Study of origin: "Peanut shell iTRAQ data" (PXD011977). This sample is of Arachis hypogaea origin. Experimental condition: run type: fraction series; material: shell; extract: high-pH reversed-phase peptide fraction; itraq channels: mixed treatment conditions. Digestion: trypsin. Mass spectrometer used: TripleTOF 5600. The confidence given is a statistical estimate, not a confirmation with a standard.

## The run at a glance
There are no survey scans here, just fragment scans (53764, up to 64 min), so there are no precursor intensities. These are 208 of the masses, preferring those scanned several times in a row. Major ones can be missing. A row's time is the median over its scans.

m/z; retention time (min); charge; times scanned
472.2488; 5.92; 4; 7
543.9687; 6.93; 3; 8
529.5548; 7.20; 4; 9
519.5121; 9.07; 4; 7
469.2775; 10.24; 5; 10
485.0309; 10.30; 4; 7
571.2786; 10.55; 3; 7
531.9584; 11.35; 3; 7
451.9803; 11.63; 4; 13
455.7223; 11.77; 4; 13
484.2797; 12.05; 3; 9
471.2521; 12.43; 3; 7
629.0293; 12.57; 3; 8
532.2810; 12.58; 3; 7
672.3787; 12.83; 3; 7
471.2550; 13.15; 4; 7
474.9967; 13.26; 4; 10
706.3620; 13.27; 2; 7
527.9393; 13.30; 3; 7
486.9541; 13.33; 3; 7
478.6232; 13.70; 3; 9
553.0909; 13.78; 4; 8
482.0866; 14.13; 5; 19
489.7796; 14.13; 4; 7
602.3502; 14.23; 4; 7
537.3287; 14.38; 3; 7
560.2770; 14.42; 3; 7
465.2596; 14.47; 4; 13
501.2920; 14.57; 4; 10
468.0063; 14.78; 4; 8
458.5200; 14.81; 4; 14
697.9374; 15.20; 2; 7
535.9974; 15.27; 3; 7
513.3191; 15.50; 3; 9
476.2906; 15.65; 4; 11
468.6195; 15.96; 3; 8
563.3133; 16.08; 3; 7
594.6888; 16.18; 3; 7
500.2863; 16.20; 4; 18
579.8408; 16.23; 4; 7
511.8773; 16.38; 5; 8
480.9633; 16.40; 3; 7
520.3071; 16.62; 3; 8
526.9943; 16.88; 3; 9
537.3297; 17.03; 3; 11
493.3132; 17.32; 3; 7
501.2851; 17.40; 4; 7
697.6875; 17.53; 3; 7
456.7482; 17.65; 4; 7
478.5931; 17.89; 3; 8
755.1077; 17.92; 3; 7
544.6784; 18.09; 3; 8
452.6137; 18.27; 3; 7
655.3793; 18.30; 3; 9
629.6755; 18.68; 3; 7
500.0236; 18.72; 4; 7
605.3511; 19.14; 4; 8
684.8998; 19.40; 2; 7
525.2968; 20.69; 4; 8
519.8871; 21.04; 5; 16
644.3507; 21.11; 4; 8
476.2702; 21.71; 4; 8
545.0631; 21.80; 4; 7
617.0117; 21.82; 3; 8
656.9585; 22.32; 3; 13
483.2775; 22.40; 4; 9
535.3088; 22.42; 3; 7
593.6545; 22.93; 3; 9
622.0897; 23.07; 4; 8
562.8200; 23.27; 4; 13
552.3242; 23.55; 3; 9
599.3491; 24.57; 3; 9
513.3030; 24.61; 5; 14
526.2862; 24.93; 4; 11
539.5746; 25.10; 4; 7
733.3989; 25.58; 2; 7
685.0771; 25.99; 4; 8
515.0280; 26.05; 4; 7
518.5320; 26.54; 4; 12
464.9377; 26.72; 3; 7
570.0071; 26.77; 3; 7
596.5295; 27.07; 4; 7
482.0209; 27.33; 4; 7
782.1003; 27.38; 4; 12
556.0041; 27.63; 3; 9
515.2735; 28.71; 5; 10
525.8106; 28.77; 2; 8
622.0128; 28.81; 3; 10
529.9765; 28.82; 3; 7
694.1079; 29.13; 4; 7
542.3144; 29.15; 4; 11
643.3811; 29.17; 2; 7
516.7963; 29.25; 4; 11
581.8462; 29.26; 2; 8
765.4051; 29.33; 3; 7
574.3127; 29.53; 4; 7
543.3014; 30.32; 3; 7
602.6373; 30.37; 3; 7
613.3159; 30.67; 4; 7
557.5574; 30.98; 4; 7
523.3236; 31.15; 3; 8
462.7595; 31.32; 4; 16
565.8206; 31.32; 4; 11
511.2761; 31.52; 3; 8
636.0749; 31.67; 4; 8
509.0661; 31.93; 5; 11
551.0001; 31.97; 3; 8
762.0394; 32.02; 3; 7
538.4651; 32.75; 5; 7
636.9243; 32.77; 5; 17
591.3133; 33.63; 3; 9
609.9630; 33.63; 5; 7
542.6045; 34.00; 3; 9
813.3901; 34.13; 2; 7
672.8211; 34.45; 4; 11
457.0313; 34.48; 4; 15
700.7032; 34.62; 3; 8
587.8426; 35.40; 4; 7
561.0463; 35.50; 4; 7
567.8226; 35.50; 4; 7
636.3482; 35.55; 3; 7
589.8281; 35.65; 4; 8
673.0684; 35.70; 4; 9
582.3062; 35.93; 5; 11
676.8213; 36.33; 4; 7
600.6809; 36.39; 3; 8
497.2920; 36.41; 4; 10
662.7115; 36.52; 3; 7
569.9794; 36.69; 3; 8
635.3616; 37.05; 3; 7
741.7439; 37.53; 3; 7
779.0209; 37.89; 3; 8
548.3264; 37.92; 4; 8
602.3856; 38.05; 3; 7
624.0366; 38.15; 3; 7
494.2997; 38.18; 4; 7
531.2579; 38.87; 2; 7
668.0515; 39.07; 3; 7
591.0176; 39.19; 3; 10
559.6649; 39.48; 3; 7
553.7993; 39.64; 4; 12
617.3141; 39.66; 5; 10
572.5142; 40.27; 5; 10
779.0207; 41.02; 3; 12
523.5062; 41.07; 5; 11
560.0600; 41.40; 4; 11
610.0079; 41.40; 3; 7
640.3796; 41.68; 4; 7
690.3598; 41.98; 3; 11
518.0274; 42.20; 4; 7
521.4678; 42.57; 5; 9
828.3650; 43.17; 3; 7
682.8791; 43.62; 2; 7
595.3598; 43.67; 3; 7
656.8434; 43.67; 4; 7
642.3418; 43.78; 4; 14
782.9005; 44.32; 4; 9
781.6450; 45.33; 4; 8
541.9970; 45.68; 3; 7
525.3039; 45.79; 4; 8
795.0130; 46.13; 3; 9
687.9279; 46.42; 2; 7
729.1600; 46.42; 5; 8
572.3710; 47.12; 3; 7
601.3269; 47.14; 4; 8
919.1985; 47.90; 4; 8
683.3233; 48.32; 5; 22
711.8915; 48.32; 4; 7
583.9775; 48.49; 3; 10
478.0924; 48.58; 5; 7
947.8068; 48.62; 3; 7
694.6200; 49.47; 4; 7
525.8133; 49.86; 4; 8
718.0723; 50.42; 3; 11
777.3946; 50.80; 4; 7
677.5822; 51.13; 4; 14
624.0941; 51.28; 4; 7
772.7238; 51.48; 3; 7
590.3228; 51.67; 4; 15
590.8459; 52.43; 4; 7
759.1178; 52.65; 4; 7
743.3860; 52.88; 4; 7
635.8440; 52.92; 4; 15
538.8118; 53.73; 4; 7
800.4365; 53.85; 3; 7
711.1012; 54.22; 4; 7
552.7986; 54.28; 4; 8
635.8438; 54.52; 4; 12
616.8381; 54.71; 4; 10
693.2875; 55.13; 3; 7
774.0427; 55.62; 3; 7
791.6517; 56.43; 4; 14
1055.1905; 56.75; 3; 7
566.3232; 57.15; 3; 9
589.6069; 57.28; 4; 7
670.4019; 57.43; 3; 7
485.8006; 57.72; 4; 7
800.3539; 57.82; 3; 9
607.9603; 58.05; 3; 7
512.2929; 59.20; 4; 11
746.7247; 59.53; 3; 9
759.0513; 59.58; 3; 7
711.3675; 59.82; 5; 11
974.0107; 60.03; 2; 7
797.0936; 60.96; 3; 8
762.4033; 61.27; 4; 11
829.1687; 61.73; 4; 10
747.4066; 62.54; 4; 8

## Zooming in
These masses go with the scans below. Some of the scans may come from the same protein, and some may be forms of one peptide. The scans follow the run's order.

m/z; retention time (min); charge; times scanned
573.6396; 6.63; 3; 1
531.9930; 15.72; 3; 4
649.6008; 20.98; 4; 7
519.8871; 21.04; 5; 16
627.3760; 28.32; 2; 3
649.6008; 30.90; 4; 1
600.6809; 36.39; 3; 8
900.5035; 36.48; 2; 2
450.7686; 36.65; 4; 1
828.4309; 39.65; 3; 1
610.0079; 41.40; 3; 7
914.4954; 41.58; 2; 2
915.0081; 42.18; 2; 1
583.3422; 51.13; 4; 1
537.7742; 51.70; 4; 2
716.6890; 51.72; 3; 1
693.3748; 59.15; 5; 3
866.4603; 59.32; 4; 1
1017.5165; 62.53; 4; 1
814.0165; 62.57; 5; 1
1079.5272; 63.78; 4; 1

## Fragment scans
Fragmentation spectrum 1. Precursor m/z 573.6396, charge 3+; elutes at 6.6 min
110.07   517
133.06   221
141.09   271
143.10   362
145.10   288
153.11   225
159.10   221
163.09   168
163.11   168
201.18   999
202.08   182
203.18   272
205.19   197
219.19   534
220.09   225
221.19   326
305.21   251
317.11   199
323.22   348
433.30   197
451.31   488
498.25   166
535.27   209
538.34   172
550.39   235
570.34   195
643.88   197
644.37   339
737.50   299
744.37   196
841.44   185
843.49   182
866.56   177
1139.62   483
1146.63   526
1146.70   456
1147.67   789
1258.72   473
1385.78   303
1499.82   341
Assignment: [+304.2054]-K[+304.2054]QC[+57.0215]NFVNSN
Confidence: probable
Competing matches: none close
From: peroxidase (Ahy_A04g020868, A0A445DIV1)
Fragment assignments:
220.09: y(2)
737.50: b(1)
433.30: b(2)^2
1139.62: b(4)
570.34: b(4)^2
1385.78: b(6)
1499.82: b(7)
202.08: y(2)-H2O
317.11: y(3)-NH3
305.21: cleaved tag

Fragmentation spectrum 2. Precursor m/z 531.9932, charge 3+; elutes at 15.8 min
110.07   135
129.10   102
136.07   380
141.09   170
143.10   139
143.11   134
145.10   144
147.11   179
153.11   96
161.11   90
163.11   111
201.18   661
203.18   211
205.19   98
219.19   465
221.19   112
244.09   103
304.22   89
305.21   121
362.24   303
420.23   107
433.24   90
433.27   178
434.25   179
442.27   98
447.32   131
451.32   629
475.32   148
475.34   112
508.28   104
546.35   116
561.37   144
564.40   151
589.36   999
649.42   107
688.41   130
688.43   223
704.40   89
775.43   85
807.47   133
Assignment: [+304.2054]-GLNVVN[+0.9840]QIK[+304.2054]
Confidence: uncertain
Competing matches: [+304.2054]-GLNVVNQIK[+304.2054] picked at isotope +1 - outside chance; [+304.2054]-GLNVVNQ[+0.9840]IK[+304.2054] - outside chance
From: a variant or close relative of peroxidase (Ahy_A04g020868, A0A445DIV1)
Fragment assignments, taking the likeliest candidate:
451.32: y(1)
564.40: y(2)
362.24: b(1)
475.32: b(2)
589.36: b(3)
688.43: b(4)
447.32: a(2)
561.37: a(3)
305.21: cleaved tag

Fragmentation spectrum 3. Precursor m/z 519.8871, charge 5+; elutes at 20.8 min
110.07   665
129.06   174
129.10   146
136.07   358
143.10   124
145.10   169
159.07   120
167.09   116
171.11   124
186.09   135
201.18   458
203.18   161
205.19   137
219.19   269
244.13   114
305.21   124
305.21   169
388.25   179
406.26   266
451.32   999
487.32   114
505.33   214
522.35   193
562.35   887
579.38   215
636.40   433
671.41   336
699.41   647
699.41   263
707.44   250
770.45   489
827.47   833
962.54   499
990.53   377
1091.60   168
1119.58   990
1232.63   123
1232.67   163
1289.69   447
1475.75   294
Assignment: [+304.2054]-TVGHAGYELGADASGVVAGGAK[+304.2054]
Confidence: secure
Competing matches: none close
From: Uncharacterized protein (DS421_19g665770, A0A6B9VBK0)
Fragment assignments:
451.32: y(1)
522.35: y(2)
579.38: y(3)
636.40: y(4)
707.44: y(5)
406.26: b(1)
505.33: b(2)
562.35: b(3)
699.41: b(4)
770.45: b(5)
827.47: b(6)
990.53: b(7)
1119.58: b(8)
1232.67: b(9)
1289.69: b(10)
1475.75: b(12)
487.32: b(2)-H2O
671.41: a(4)
962.54: a(7)
171.11: int LG
110.07: immonium H
136.07: immonium Y

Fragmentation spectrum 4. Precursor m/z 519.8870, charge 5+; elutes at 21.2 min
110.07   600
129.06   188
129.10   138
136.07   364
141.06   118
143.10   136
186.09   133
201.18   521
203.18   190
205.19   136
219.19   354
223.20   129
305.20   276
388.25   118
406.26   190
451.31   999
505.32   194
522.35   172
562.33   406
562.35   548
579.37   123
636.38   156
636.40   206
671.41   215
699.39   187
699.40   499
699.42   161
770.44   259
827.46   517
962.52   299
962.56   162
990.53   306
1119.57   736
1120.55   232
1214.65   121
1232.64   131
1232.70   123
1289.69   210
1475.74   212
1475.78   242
Same precursor as scan 3 and at about the same time. The peaks in common include that scan's b(7), b(8), b(10), b(12), y(1), y(2), y(3) and y(4).
Assignment: [+304.2054]-TVGHAGYELGADASGVVAGGAK[+304.2054]
Confidence: secure
Competing matches: none close
From: Uncharacterized protein (DS421_19g665770, A0A6B9VBK0)
Fragment assignments:
451.31: y(1)
522.35: y(2)
579.37: y(3)
636.40: y(4)
406.26: b(1)
505.32: b(2)
562.35: b(3)
699.40: b(4)
770.44: b(5)
827.46: b(6)
990.53: b(7)
1119.57: b(8)
1232.64: b(9)
1289.69: b(10)
1475.74: b(12)
1214.65: b(9)-H2O
671.41: a(4)
186.09: int AGG
110.07: immonium H
136.07: immonium Y

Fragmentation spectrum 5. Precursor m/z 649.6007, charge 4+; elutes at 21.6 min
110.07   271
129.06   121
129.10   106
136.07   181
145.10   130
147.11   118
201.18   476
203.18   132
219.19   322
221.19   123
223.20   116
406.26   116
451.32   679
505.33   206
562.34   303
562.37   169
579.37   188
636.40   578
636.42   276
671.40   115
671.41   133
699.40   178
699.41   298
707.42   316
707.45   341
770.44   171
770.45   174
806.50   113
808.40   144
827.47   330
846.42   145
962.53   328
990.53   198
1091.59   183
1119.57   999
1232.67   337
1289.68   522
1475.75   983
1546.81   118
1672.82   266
The same neutral mass as scan 4, in a different charge state and at about the same time. Shared peaks include that scan's b(6), b(7), b(8), b(10), b(12), y(1), y(3) and y(4).
Assignment: [+304.2054]-TVGHAGYELGADASGVVAGGAK[+304.2054]
Confidence: secure
Competing matches: none close
From: Uncharacterized protein (DS421_19g665770, A0A6B9VBK0)
Fragment assignments:
451.32: y(1)
579.37: y(3)
636.40: y(4)
707.42: y(5)
806.50: y(6)
406.26: b(1)
505.33: b(2)
699.41: b(4)
770.45: b(5)
827.47: b(6)
990.53: b(7)
1119.57: b(8)
1232.67: b(9)
1289.68: b(10)
1475.75: b(12)
808.40: b(14)-H2O^2
1672.82: b(15)-H2O
671.41: a(4)
962.53: a(7)
110.07: immonium H
136.07: immonium Y

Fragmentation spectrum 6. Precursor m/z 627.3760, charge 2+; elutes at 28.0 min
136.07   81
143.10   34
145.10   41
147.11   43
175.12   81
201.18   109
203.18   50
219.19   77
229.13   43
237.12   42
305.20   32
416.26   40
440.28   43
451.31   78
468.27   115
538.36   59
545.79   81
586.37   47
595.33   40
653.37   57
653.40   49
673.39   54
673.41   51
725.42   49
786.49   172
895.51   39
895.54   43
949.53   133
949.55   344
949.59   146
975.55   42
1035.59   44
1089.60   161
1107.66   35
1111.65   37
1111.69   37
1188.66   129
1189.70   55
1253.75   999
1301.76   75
Assignment: [+304.2054]-YLSGLGIAR
Confidence: secure
Competing matches: none close
From: Band 7 domain-containing protein (Ahy_A04g017727, A0A445DBZ0)
Fragment assignments:
175.12: y(1)
416.26: y(4)
586.37: y(6)
673.39: y(7)
786.49: y(8)
468.27: b(1)
725.42: b(4)
895.51: b(6)
229.13: y(2)-NH3
440.28: a(1)
1253.75: precursor
136.07: immonium Y

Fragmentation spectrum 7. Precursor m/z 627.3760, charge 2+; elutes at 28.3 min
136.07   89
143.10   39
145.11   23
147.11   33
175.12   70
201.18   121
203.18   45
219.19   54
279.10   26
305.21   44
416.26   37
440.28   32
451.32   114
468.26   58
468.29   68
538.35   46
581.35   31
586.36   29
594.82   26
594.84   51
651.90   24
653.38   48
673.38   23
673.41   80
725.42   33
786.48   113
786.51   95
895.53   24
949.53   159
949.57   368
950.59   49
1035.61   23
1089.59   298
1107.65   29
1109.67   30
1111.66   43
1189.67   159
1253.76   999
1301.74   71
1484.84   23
The same precursor as scan 6 and at about the same time. The peaks in common include that scan's b(4), b(6), y(1), y(4), y(6) and y(8).
Assignment: [+304.2054]-YLSGLGIAR
Confidence: probable
Competing matches: none close
From: Band 7 domain-containing protein (Ahy_A04g017727, A0A445DBZ0)
Fragment assignments:
175.12: y(1)
416.26: y(4)
586.36: y(6)
786.48: y(8)
581.35: b(2)
725.42: b(4)
895.53: b(6)
440.28: a(1)
136.07: immonium Y

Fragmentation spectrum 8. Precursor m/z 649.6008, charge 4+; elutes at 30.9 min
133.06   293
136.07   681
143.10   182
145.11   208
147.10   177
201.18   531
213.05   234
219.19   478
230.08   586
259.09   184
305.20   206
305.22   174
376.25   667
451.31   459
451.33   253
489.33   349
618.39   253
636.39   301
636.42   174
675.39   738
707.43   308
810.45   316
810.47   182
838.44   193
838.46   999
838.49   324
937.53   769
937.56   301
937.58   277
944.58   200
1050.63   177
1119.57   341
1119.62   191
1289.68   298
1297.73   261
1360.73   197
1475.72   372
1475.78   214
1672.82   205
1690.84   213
Same precursor as scan 5, but 9 min later. The peaks in common include that scan's b(8), b(10), b(12), y(1), y(4) and y(5).
Assignment: [+304.2054]-TVGHAGYELGADASGVVAGGAK[+304.2054]
Confidence: probable
Competing matches: none close
From: Uncharacterized protein (DS421_19g665770, A0A6B9VBK0)
Fragment assignments:
451.31: y(1)
636.39: y(4)
707.43: y(5)
1119.57: b(8)
1289.68: b(10)
1360.73: b(11)
1475.72: b(12)
1690.84: b(15)
618.39: y(4)-H2O
1672.82: b(15)-H2O

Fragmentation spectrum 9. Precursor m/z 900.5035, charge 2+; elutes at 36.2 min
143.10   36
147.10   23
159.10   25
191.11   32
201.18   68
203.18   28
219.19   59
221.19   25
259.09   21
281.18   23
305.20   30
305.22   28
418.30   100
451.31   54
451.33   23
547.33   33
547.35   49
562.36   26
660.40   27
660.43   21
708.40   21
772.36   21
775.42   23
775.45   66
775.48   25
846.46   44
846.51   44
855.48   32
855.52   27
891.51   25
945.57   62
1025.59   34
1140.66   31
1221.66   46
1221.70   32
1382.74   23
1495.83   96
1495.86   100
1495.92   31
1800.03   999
Assignment: [+304.2054]-LELDAVFEQK[+304.2054]
Confidence: secure
Competing matches: none close
From: Band 7 domain-containing protein (Ahy_A04g017727, A0A445DBZ0)
Fragment assignments:
451.31: y(1)
855.48: y(4)
1025.59: y(6)
1382.74: y(9)
418.30: b(1)
547.35: b(2)
775.45: b(4)
1221.66: b(8)
891.51: precursor-H2O^2
1800.03: precursor

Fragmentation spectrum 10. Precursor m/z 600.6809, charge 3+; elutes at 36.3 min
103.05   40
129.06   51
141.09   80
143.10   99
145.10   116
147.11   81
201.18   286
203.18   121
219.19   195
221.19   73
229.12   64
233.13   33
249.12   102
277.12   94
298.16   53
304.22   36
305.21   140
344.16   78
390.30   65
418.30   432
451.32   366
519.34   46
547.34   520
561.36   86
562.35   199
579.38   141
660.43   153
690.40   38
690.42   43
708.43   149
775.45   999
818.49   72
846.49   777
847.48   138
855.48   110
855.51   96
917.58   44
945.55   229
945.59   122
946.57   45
The same neutral mass as scan 9, in a different charge state and at about the same time. Recurring here: scan 9's b(1), b(2), b(4), y(1) and y(4).
Assignment: [+304.2054]-LELDAVFEQK[+304.2054]
Confidence: secure
Competing matches: none close
From: Band 7 domain-containing protein (Ahy_A04g017727, A0A445DBZ0)
Fragment assignments:
451.32: y(1)
579.38: y(2)
708.43: y(3)
855.48: y(4)
418.30: b(1)
547.34: b(2)
660.43: b(3)
775.45: b(4)
846.49: b(5)
945.55: b(6)
562.35: y(2)-NH3
690.42: y(3)-H2O
390.30: a(1)
519.34: a(2)
818.49: a(5)
229.12: int LD
277.12: int FE
305.21: cleaved tag

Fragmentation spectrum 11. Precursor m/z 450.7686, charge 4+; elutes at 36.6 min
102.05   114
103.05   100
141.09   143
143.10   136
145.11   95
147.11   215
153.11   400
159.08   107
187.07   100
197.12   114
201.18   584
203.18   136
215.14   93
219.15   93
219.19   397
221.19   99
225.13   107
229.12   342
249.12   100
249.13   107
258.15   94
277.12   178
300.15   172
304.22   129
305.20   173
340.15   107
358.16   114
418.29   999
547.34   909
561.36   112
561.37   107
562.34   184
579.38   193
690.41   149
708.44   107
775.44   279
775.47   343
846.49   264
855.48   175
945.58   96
Same neutral mass as scan 10, at another charge and at about the same time. The peaks in common include scan 10's b(1), b(2), b(4), b(5), y(2) and y(4).
Assignment: [+304.2054]-LELDAVFEQK[+304.2054]
Confidence: secure
Competing matches: none close
From: Band 7 domain-containing protein (Ahy_A04g017727, A0A445DBZ0)
Fragment assignments:
579.38: y(2)
855.48: y(4)
418.29: b(1)
547.34: b(2)
775.44: b(4)
846.49: b(5)
561.36: y(2)-H2O
562.34: y(2)-NH3
690.41: y(3)-H2O
300.15: int LDA
340.15: int ELD-H2O
358.16: int ELD

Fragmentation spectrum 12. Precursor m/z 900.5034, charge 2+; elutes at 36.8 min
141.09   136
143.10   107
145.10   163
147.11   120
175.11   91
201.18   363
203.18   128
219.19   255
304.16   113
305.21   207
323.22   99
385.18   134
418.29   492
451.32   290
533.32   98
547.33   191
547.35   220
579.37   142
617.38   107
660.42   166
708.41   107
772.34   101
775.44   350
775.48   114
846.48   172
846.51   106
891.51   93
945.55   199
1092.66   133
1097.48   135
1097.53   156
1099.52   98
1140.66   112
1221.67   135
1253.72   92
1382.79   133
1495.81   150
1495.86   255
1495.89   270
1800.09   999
The same precursor as scan 9. Recurring here: that scan's b(1), b(2), b(4), b(8) and y(1).
Assignment: [+304.2054]-LELDAVFEQK[+304.2054]
Confidence: secure
Competing matches: none close
From: Band 7 domain-containing protein (Ahy_A04g017727, A0A445DBZ0)
Fragment assignments:
451.32: y(1)
579.37: y(2)
708.41: y(3)
418.29: b(1)
547.35: b(2)
660.42: b(3)
775.44: b(4)
846.48: b(5)
945.55: b(6)
1221.67: b(8)
891.51: precursor-H2O^2

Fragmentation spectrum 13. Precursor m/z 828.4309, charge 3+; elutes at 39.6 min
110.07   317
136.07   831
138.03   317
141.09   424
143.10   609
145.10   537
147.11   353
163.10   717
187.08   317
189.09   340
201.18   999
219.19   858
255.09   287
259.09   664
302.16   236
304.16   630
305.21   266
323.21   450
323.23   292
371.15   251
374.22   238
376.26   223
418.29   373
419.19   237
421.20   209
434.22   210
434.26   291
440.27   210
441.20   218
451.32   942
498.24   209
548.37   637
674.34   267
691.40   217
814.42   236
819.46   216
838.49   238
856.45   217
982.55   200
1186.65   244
Assignment: [+304.2054]-IGVC[+57.0215]TFPEDGLPIDDVK[+304.2054]
Confidence: uncertain
Competing matches: none close
From: Pectate lyase superfamily protein domain-containing protein (Ahy_A03g012677, A0A445DU41), if the peptide is right
Fragment assignments:
451.32: y(1)
418.29: b(1)
982.55: b(6)
305.21: cleaved tag

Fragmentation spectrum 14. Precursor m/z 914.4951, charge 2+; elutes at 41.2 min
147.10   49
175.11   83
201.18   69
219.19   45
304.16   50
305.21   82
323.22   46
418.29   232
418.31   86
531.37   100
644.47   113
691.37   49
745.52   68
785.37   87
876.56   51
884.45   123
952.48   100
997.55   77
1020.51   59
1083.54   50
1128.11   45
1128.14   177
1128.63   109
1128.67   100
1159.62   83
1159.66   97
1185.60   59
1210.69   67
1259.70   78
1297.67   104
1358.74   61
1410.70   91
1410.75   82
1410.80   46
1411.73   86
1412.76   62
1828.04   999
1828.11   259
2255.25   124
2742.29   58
Assignment: [+304.2054]-IILTMPSYTSLER
Confidence: secure
Competing matches: none close
From: Cysteine synthase (Ahy_B02g057294, A0A445ABL5)
Fragment assignments:
304.16: y(2)
952.48: y(8)
1083.54: y(9)
1297.67: y(11)
1410.75: y(12)
418.29: b(1)
531.37: b(2)
644.47: b(3)
745.52: b(4)
876.56: b(5)
1828.04: precursor

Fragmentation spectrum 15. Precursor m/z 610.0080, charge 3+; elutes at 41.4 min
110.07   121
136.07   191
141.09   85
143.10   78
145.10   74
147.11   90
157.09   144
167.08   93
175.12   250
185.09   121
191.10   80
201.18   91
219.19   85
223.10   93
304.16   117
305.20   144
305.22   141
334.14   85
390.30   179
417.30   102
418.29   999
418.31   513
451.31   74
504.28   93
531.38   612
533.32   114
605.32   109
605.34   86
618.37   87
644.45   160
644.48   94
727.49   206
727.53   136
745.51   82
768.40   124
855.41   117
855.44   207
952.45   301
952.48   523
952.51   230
The same neutral mass as scan 14, at another charge and at about the same time. Recurring here: scan 14's b(1), b(2), b(3), b(4), y(2) and y(8).
Assignment: [+304.2054]-IILTMPSYTSLER
Confidence: secure
Competing matches: none close
From: Cysteine synthase (Ahy_B02g057294, A0A445ABL5)
Fragment assignments:
175.12: y(1)
304.16: y(2)
504.28: y(4)
605.32: y(5)
768.40: y(6)
855.41: y(7)
952.48: y(8)
418.29: b(1)
531.38: b(2)
644.48: b(3)
745.51: b(4)
727.49: b(4)-H2O
390.30: a(1)
185.09: int PS

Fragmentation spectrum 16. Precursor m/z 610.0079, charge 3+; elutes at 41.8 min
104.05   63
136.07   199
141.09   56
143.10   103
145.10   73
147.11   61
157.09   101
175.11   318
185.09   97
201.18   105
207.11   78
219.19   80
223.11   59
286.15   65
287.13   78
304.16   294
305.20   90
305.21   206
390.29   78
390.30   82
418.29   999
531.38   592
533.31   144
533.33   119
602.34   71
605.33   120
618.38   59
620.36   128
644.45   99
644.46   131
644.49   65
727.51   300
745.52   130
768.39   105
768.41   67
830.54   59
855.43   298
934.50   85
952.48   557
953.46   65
The same precursor as scan 15 and at about the same time. The peaks in common include scan 15's b(2), b(3), b(4), y(2), y(5), y(6), y(7) and y(8).
Assignment: [+304.2054]-IILTMPSYTSLER
Confidence: secure
Competing matches: none close
From: Cysteine synthase (Ahy_B02g057294, A0A445ABL5)
Fragment assignments:
304.16: y(2)
605.33: y(5)
768.39: y(6)
855.43: y(7)
952.48: y(8)
418.29: b(1)
531.38: b(2)
644.46: b(3)
745.52: b(4)
286.15: y(2)-H2O
287.13: y(2)-NH3
727.51: b(4)-H2O
390.30: a(1)

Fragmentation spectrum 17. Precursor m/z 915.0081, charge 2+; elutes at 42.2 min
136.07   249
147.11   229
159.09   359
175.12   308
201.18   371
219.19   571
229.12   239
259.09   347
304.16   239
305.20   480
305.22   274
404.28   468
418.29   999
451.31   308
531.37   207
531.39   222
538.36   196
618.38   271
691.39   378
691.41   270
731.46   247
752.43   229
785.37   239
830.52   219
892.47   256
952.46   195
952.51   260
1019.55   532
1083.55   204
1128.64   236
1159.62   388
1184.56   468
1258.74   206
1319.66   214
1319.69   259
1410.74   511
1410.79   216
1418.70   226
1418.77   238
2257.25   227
Assignment: [+304.2054]-IILTMPSYTSLER picked at isotope +1
Confidence: favoured
Competing matches: none close
From: Cysteine synthase (Ahy_B02g057294, A0A445ABL5), if the peptide is right
Fragment assignments:
304.16: y(2)
952.46: y(8)
1184.56: y(10)
1410.74: y(12)
418.29: b(1)
531.39: b(2)

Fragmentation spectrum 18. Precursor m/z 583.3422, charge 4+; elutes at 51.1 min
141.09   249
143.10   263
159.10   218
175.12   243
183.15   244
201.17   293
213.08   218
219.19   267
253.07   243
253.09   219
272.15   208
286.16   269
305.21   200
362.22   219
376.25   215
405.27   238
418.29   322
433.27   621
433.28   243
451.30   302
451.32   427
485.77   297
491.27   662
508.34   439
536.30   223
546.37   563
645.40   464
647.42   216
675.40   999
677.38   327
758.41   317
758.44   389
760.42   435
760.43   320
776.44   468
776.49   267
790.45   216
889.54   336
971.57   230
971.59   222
Assignment: [+304.2054]-GALETLVSALTPIN[+0.9840]HGK[+304.2054]
Confidence: secure
Competing matches: none close
From: Golgin candidate 6 (Ahy_B05g074471, A0A444YYY1)
Fragment assignments:
451.32: y(1)
508.34: y(2)
645.40: y(3)
760.42: y(4)
536.30: y(7)^2
433.27: b(2)
675.40: b(4)
776.44: b(5)
889.54: b(6)
758.44: b(5)-H2O
405.27: a(2)

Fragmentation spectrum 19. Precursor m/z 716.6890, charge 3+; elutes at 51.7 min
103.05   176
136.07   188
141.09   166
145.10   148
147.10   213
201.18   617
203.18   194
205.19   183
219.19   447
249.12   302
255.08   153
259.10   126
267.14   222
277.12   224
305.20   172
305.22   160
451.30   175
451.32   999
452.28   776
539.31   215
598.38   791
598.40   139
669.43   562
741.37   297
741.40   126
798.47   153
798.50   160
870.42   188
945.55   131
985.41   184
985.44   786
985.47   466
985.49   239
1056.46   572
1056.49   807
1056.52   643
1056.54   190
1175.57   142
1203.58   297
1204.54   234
Assignment: [+304.2054]-FSSDQ[+0.9840]N[+0.9840]AFFEAFK[+304.2054]
Confidence: secure
Competing matches: none close
From: peroxidase (Ahy_A04g020868, A0A445DIV1)
Fragment assignments:
451.32: y(1)
598.38: y(2)
669.43: y(3)
798.47: y(4)
945.55: y(5)
452.28: b(1)
539.31: b(2)
741.37: b(4)
870.42: b(5)
985.44: b(6)
1056.49: b(7)

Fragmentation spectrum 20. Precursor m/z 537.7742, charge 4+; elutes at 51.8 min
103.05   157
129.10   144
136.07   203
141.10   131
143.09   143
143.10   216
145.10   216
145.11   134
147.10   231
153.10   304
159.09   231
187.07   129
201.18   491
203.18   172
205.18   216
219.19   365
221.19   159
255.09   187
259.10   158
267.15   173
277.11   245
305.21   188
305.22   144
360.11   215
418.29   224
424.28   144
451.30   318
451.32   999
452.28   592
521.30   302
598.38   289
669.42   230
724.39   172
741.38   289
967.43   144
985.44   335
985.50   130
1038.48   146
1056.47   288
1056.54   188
The same neutral mass as scan 19, at another charge and at about the same time. Shared peaks include scan 19's b(1), b(4), b(6), b(7), y(1), y(2) and y(3).
Assignment: [+304.2054]-FSSDQ[+0.9840]N[+0.9840]AFFEAFK[+304.2054]
Confidence: favoured
Competing matches: [+304.2054]-FSSDQN[+0.9840]AFFEAFK[+304.2054] picked at isotope +1 - outside chance
From: peroxidase (Ahy_A04g020868, A0A445DIV1)
Fragment assignments, taking the likeliest candidate:
451.32: y(1)
598.38: y(2)
669.42: y(3)
452.28: b(1)
741.38: b(4)
985.44: b(6)
1056.47: b(7)
521.30: b(2)-H2O
967.43: b(6)-H2O
1038.48: b(7)-H2O

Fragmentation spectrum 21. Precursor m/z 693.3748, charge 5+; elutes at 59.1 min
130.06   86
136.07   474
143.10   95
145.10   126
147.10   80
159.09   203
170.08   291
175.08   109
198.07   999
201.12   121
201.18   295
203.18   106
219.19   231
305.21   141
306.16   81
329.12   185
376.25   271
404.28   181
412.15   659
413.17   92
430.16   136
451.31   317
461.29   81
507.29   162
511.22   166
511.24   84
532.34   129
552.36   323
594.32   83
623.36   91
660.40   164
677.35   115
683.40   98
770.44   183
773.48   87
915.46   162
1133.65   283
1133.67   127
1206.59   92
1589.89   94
Assignment: [+304.2054]-AMSTYGYQIVQTLIVDIEPDTNVK[+304.2054]R
Confidence: probable
Competing matches: none close
From: a variant or close relative of Band 7 domain-containing protein (Ahy_A04g017727, A0A445DBZ0)
Fragment assignments:
461.29: y(5)^2
1133.65: y(7)
1589.89: y(11)
376.25: b(1)
507.29: b(2)
594.32: b(3)
915.46: b(6)
1206.59: b(8)
677.35: b(4)-H2O

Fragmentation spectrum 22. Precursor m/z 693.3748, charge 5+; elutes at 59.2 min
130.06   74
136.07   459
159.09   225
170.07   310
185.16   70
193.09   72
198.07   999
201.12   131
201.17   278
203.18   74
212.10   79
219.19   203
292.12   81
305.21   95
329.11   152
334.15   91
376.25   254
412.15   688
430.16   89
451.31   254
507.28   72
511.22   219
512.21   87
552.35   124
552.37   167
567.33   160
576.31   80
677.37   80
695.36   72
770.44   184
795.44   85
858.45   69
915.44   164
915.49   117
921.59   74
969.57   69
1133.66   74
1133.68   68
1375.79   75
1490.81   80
The same precursor as scan 21 and at about the same time. Shared peaks include scan 21's b(1), b(2), b(6) and y(7).
Assignment: [+304.2054]-AMSTYGYQIVQTLIVDIEPDTNVK[+304.2054]R
Confidence: probable
Competing matches: none close
From: a variant or close relative of Band 7 domain-containing protein (Ahy_A04g017727, A0A445DBZ0)
Fragment assignments:
921.59: y(5)
1133.66: y(7)
567.33: y(7)^2
1375.79: y(9)
1490.81: y(10)
795.44: y(11)^2
376.25: b(1)
507.28: b(2)
695.36: b(4)
858.45: b(5)
915.44: b(6)
576.31: b(3)-H2O
677.37: b(4)-H2O

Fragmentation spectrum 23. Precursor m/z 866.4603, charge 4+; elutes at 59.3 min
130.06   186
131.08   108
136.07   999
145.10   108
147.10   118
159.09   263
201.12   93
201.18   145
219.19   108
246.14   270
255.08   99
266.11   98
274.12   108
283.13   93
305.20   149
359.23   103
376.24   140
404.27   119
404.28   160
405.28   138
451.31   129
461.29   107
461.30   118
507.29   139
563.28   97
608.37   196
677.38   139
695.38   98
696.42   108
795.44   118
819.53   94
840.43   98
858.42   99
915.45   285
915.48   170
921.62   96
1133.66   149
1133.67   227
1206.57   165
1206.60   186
The same neutral mass as scan 21, in a different charge state and at about the same time. Recurring here: scan 21's b(1), b(2), b(6), b(8), y(5)^2 and y(7).
Assignment: [+304.2054]-AMSTYGYQIVQTLIVDIEPDTNVK[+304.2054]R
Confidence: probable
Competing matches: none close
From: a variant or close relative of Band 7 domain-containing protein (Ahy_A04g017727, A0A445DBZ0)
Fragment assignments:
461.29: y(5)^2
1133.66: y(7)
795.44: y(11)^2
376.24: b(1)
507.29: b(2)
695.38: b(4)
858.42: b(5)
915.45: b(6)
1206.57: b(8)
840.43: b(5)-H2O

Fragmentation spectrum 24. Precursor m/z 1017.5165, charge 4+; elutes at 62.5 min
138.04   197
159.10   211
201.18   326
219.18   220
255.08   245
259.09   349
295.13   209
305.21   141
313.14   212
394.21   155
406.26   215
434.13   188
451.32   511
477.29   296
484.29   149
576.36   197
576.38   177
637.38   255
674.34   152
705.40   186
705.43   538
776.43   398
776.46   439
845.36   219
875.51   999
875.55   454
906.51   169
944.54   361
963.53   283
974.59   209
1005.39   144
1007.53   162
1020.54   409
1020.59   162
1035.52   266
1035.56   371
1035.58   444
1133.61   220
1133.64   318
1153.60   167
Assignment: [+304.2054]-TAVEAVC[+57.0215]PNTVSC[+57.0215]ADILALGAEISSVLGGGPDWK[+304.2054] picked at isotope +1
Confidence: probable
Competing matches: none close
From: a variant or close relative of peroxidase (Ahy_A04g020868, A0A445DIV1)
Fragment assignments:
451.32: y(1)
906.51: y(5)
963.53: y(6)
1020.54: y(7)
1133.61: y(8)
406.26: b(1)
477.29: b(2)
576.36: b(3)
705.40: b(4)
776.43: b(5)
875.51: b(6)
1035.56: b(7)
434.13: int SC[+57.0215]AD
305.21: cleaved tag

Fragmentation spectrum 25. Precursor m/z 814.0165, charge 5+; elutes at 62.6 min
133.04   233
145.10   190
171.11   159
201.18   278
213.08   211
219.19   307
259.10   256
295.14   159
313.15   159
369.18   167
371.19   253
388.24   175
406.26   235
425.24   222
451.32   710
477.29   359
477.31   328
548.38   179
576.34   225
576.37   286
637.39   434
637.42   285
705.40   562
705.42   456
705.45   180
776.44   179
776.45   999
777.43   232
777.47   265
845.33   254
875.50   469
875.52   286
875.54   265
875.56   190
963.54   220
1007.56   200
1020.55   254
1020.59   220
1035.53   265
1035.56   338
Assignment: [+304.2054]-TAVEAVC[+57.0215]PNTVSC[+57.0215]ADILALGAEISSVLGGGPDWK[+304.2054]
Confidence: probable
Competing matches: none close
From: a variant or close relative of peroxidase (Ahy_A04g020868, A0A445DIV1)
Fragment assignments:
451.32: y(1)
637.39: y(2)
425.24: y(4)^2
963.54: y(6)
1020.55: y(7)
406.26: b(1)
477.31: b(2)
576.37: b(3)
705.40: b(4)
776.44: b(5)
875.52: b(6)
1035.56: b(7)
548.38: a(3)
1007.56: a(7)

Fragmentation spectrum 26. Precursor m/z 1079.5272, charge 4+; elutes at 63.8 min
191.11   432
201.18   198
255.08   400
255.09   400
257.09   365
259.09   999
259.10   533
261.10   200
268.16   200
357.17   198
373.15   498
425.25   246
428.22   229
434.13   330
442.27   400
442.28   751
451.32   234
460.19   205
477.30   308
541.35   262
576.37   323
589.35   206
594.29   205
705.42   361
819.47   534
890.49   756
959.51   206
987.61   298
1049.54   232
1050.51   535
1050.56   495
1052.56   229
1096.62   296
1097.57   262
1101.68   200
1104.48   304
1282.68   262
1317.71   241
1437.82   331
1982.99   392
Assignment: [+304.2054]-TAVENAC[+57.0215]PAVVSC[+57.0215]ADIVALAAEVSSELAN[+0.9840]GPSWQ[+0.9840]VPLGR
Confidence: outside chance
Competing matches: [+304.2054]-TAVENAC[+57.0215]PAVVSC[+57.0215]ADIVALAAEVSSELAN[+0.9840]GPSWQVPLGR picked at isotope +1 - outside chance; [+304.2054]-TAVENAC[+57.0215]PAVVSC[+57.0215]ADIVALAAEVSSELANGPSWQ[+0.9840]VPLGR picked at isotope +1 - outside chance
From: peroxidase (Ahy_A04g020868, A0A445DIV1), if the peptide is right
Fragment assignments, taking the likeliest candidate:
442.28: y(4)
541.35: y(5)
1097.57: y(10)
477.30: b(2)
576.37: b(3)
819.47: b(5)
890.49: b(6)
1050.51: b(7)
425.25: y(4)-NH3
434.13: int SC[+57.0215]AD
460.19: int C[+57.0215]ADI

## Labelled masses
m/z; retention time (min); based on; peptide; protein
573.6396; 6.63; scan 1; [+304.2054]-K[+304.2054]QC[+57.0215]NFVNSN; peroxidase (A0A445DIV1)
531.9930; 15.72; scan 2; [+304.2054]-GLNVVN[+0.9840]QIK[+304.2054] (modification uncertain); a variant or close relative of peroxidase (A0A445DIV1)
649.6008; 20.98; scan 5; [+304.2054]-TVGHAGYELGADASGVVAGGAK[+304.2054]; Uncharacterized protein (A0A6B9VBK0)
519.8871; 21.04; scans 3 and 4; [+304.2054]-TVGHAGYELGADASGVVAGGAK[+304.2054]; Uncharacterized protein (A0A6B9VBK0)
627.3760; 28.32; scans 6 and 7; [+304.2054]-YLSGLGIAR; Band 7 domain-containing protein (A0A445DBZ0)
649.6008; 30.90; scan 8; [+304.2054]-TVGHAGYELGADASGVVAGGAK[+304.2054]; Uncharacterized protein (A0A6B9VBK0)
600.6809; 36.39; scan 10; [+304.2054]-LELDAVFEQK[+304.2054]; Band 7 domain-containing protein (A0A445DBZ0)
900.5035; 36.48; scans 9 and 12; [+304.2054]-LELDAVFEQK[+304.2054]; Band 7 domain-containing protein (A0A445DBZ0)
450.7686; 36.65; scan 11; [+304.2054]-LELDAVFEQK[+304.2054]; Band 7 domain-containing protein (A0A445DBZ0)
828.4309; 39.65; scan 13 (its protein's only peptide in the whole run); [+304.2054]-IGVC[+57.0215]TFPEDGLPIDDVK[+304.2054] (uncertain); Pectate lyase superfamily protein domain-containing protein (A0A445DU41), if the peptide is right (rests on one peptide)
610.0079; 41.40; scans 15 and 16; [+304.2054]-IILTMPSYTSLER; Cysteine synthase (A0A445ABL5)
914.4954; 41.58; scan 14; [+304.2054]-IILTMPSYTSLER; Cysteine synthase (A0A445ABL5)
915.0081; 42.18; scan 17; [+304.2054]-IILTMPSYTSLER picked at isotope +1 (uncertain); Cysteine synthase (A0A445ABL5), if the peptide is right
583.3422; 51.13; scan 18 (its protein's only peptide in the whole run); [+304.2054]-GALETLVSALTPIN[+0.9840]HGK[+304.2054]; Golgin candidate 6 (A0A444YYY1) (rests on one peptide)
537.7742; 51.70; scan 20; [+304.2054]-FSSDQ[+0.9840]N[+0.9840]AFFEAFK[+304.2054] (uncertain); peroxidase (A0A445DIV1)
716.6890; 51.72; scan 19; [+304.2054]-FSSDQ[+0.9840]N[+0.9840]AFFEAFK[+304.2054]; peroxidase (A0A445DIV1)
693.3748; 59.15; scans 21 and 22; [+304.2054]-AMSTYGYQIVQTLIVDIEPDTNVK[+304.2054]R; a variant or close relative of Band 7 domain-containing protein (A0A445DBZ0)
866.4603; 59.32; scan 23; [+304.2054]-AMSTYGYQIVQTLIVDIEPDTNVK[+304.2054]R; a variant or close relative of Band 7 domain-containing protein (A0A445DBZ0)
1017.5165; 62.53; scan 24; [+304.2054]-TAVEAVC[+57.0215]PNTVSC[+57.0215]ADILALGAEISSVLGGGPDWK[+304.2054] picked at isotope +1; a variant or close relative of peroxidase (A0A445DIV1)
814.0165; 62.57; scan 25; [+304.2054]-TAVEAVC[+57.0215]PNTVSC[+57.0215]ADILALGAEISSVLGGGPDWK[+304.2054]; a variant or close relative of peroxidase (A0A445DIV1)
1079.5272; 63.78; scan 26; [+304.2054]-TAVENAC[+57.0215]PAVVSC[+57.0215]ADIVALAAEVSSELAN[+0.9840]GPSWQ[+0.9840]VPLGR (only a guess); peroxidase (A0A445DIV1), if the peptide is right

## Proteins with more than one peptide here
- Scans 1, 2, 19, 20, 24 and 25: 4 peptides of peroxidase (Ahy_A04g020868, A0A445DIV1) or of its close relatives. Scan 26 may belong here too.
- Scans 6, 7, 9, 10, 11, 12, 21, 22 and 23: 3 peptides of Band 7 domain-containing protein (Ahy_A04g017727, A0A445DBZ0) or of its close relatives.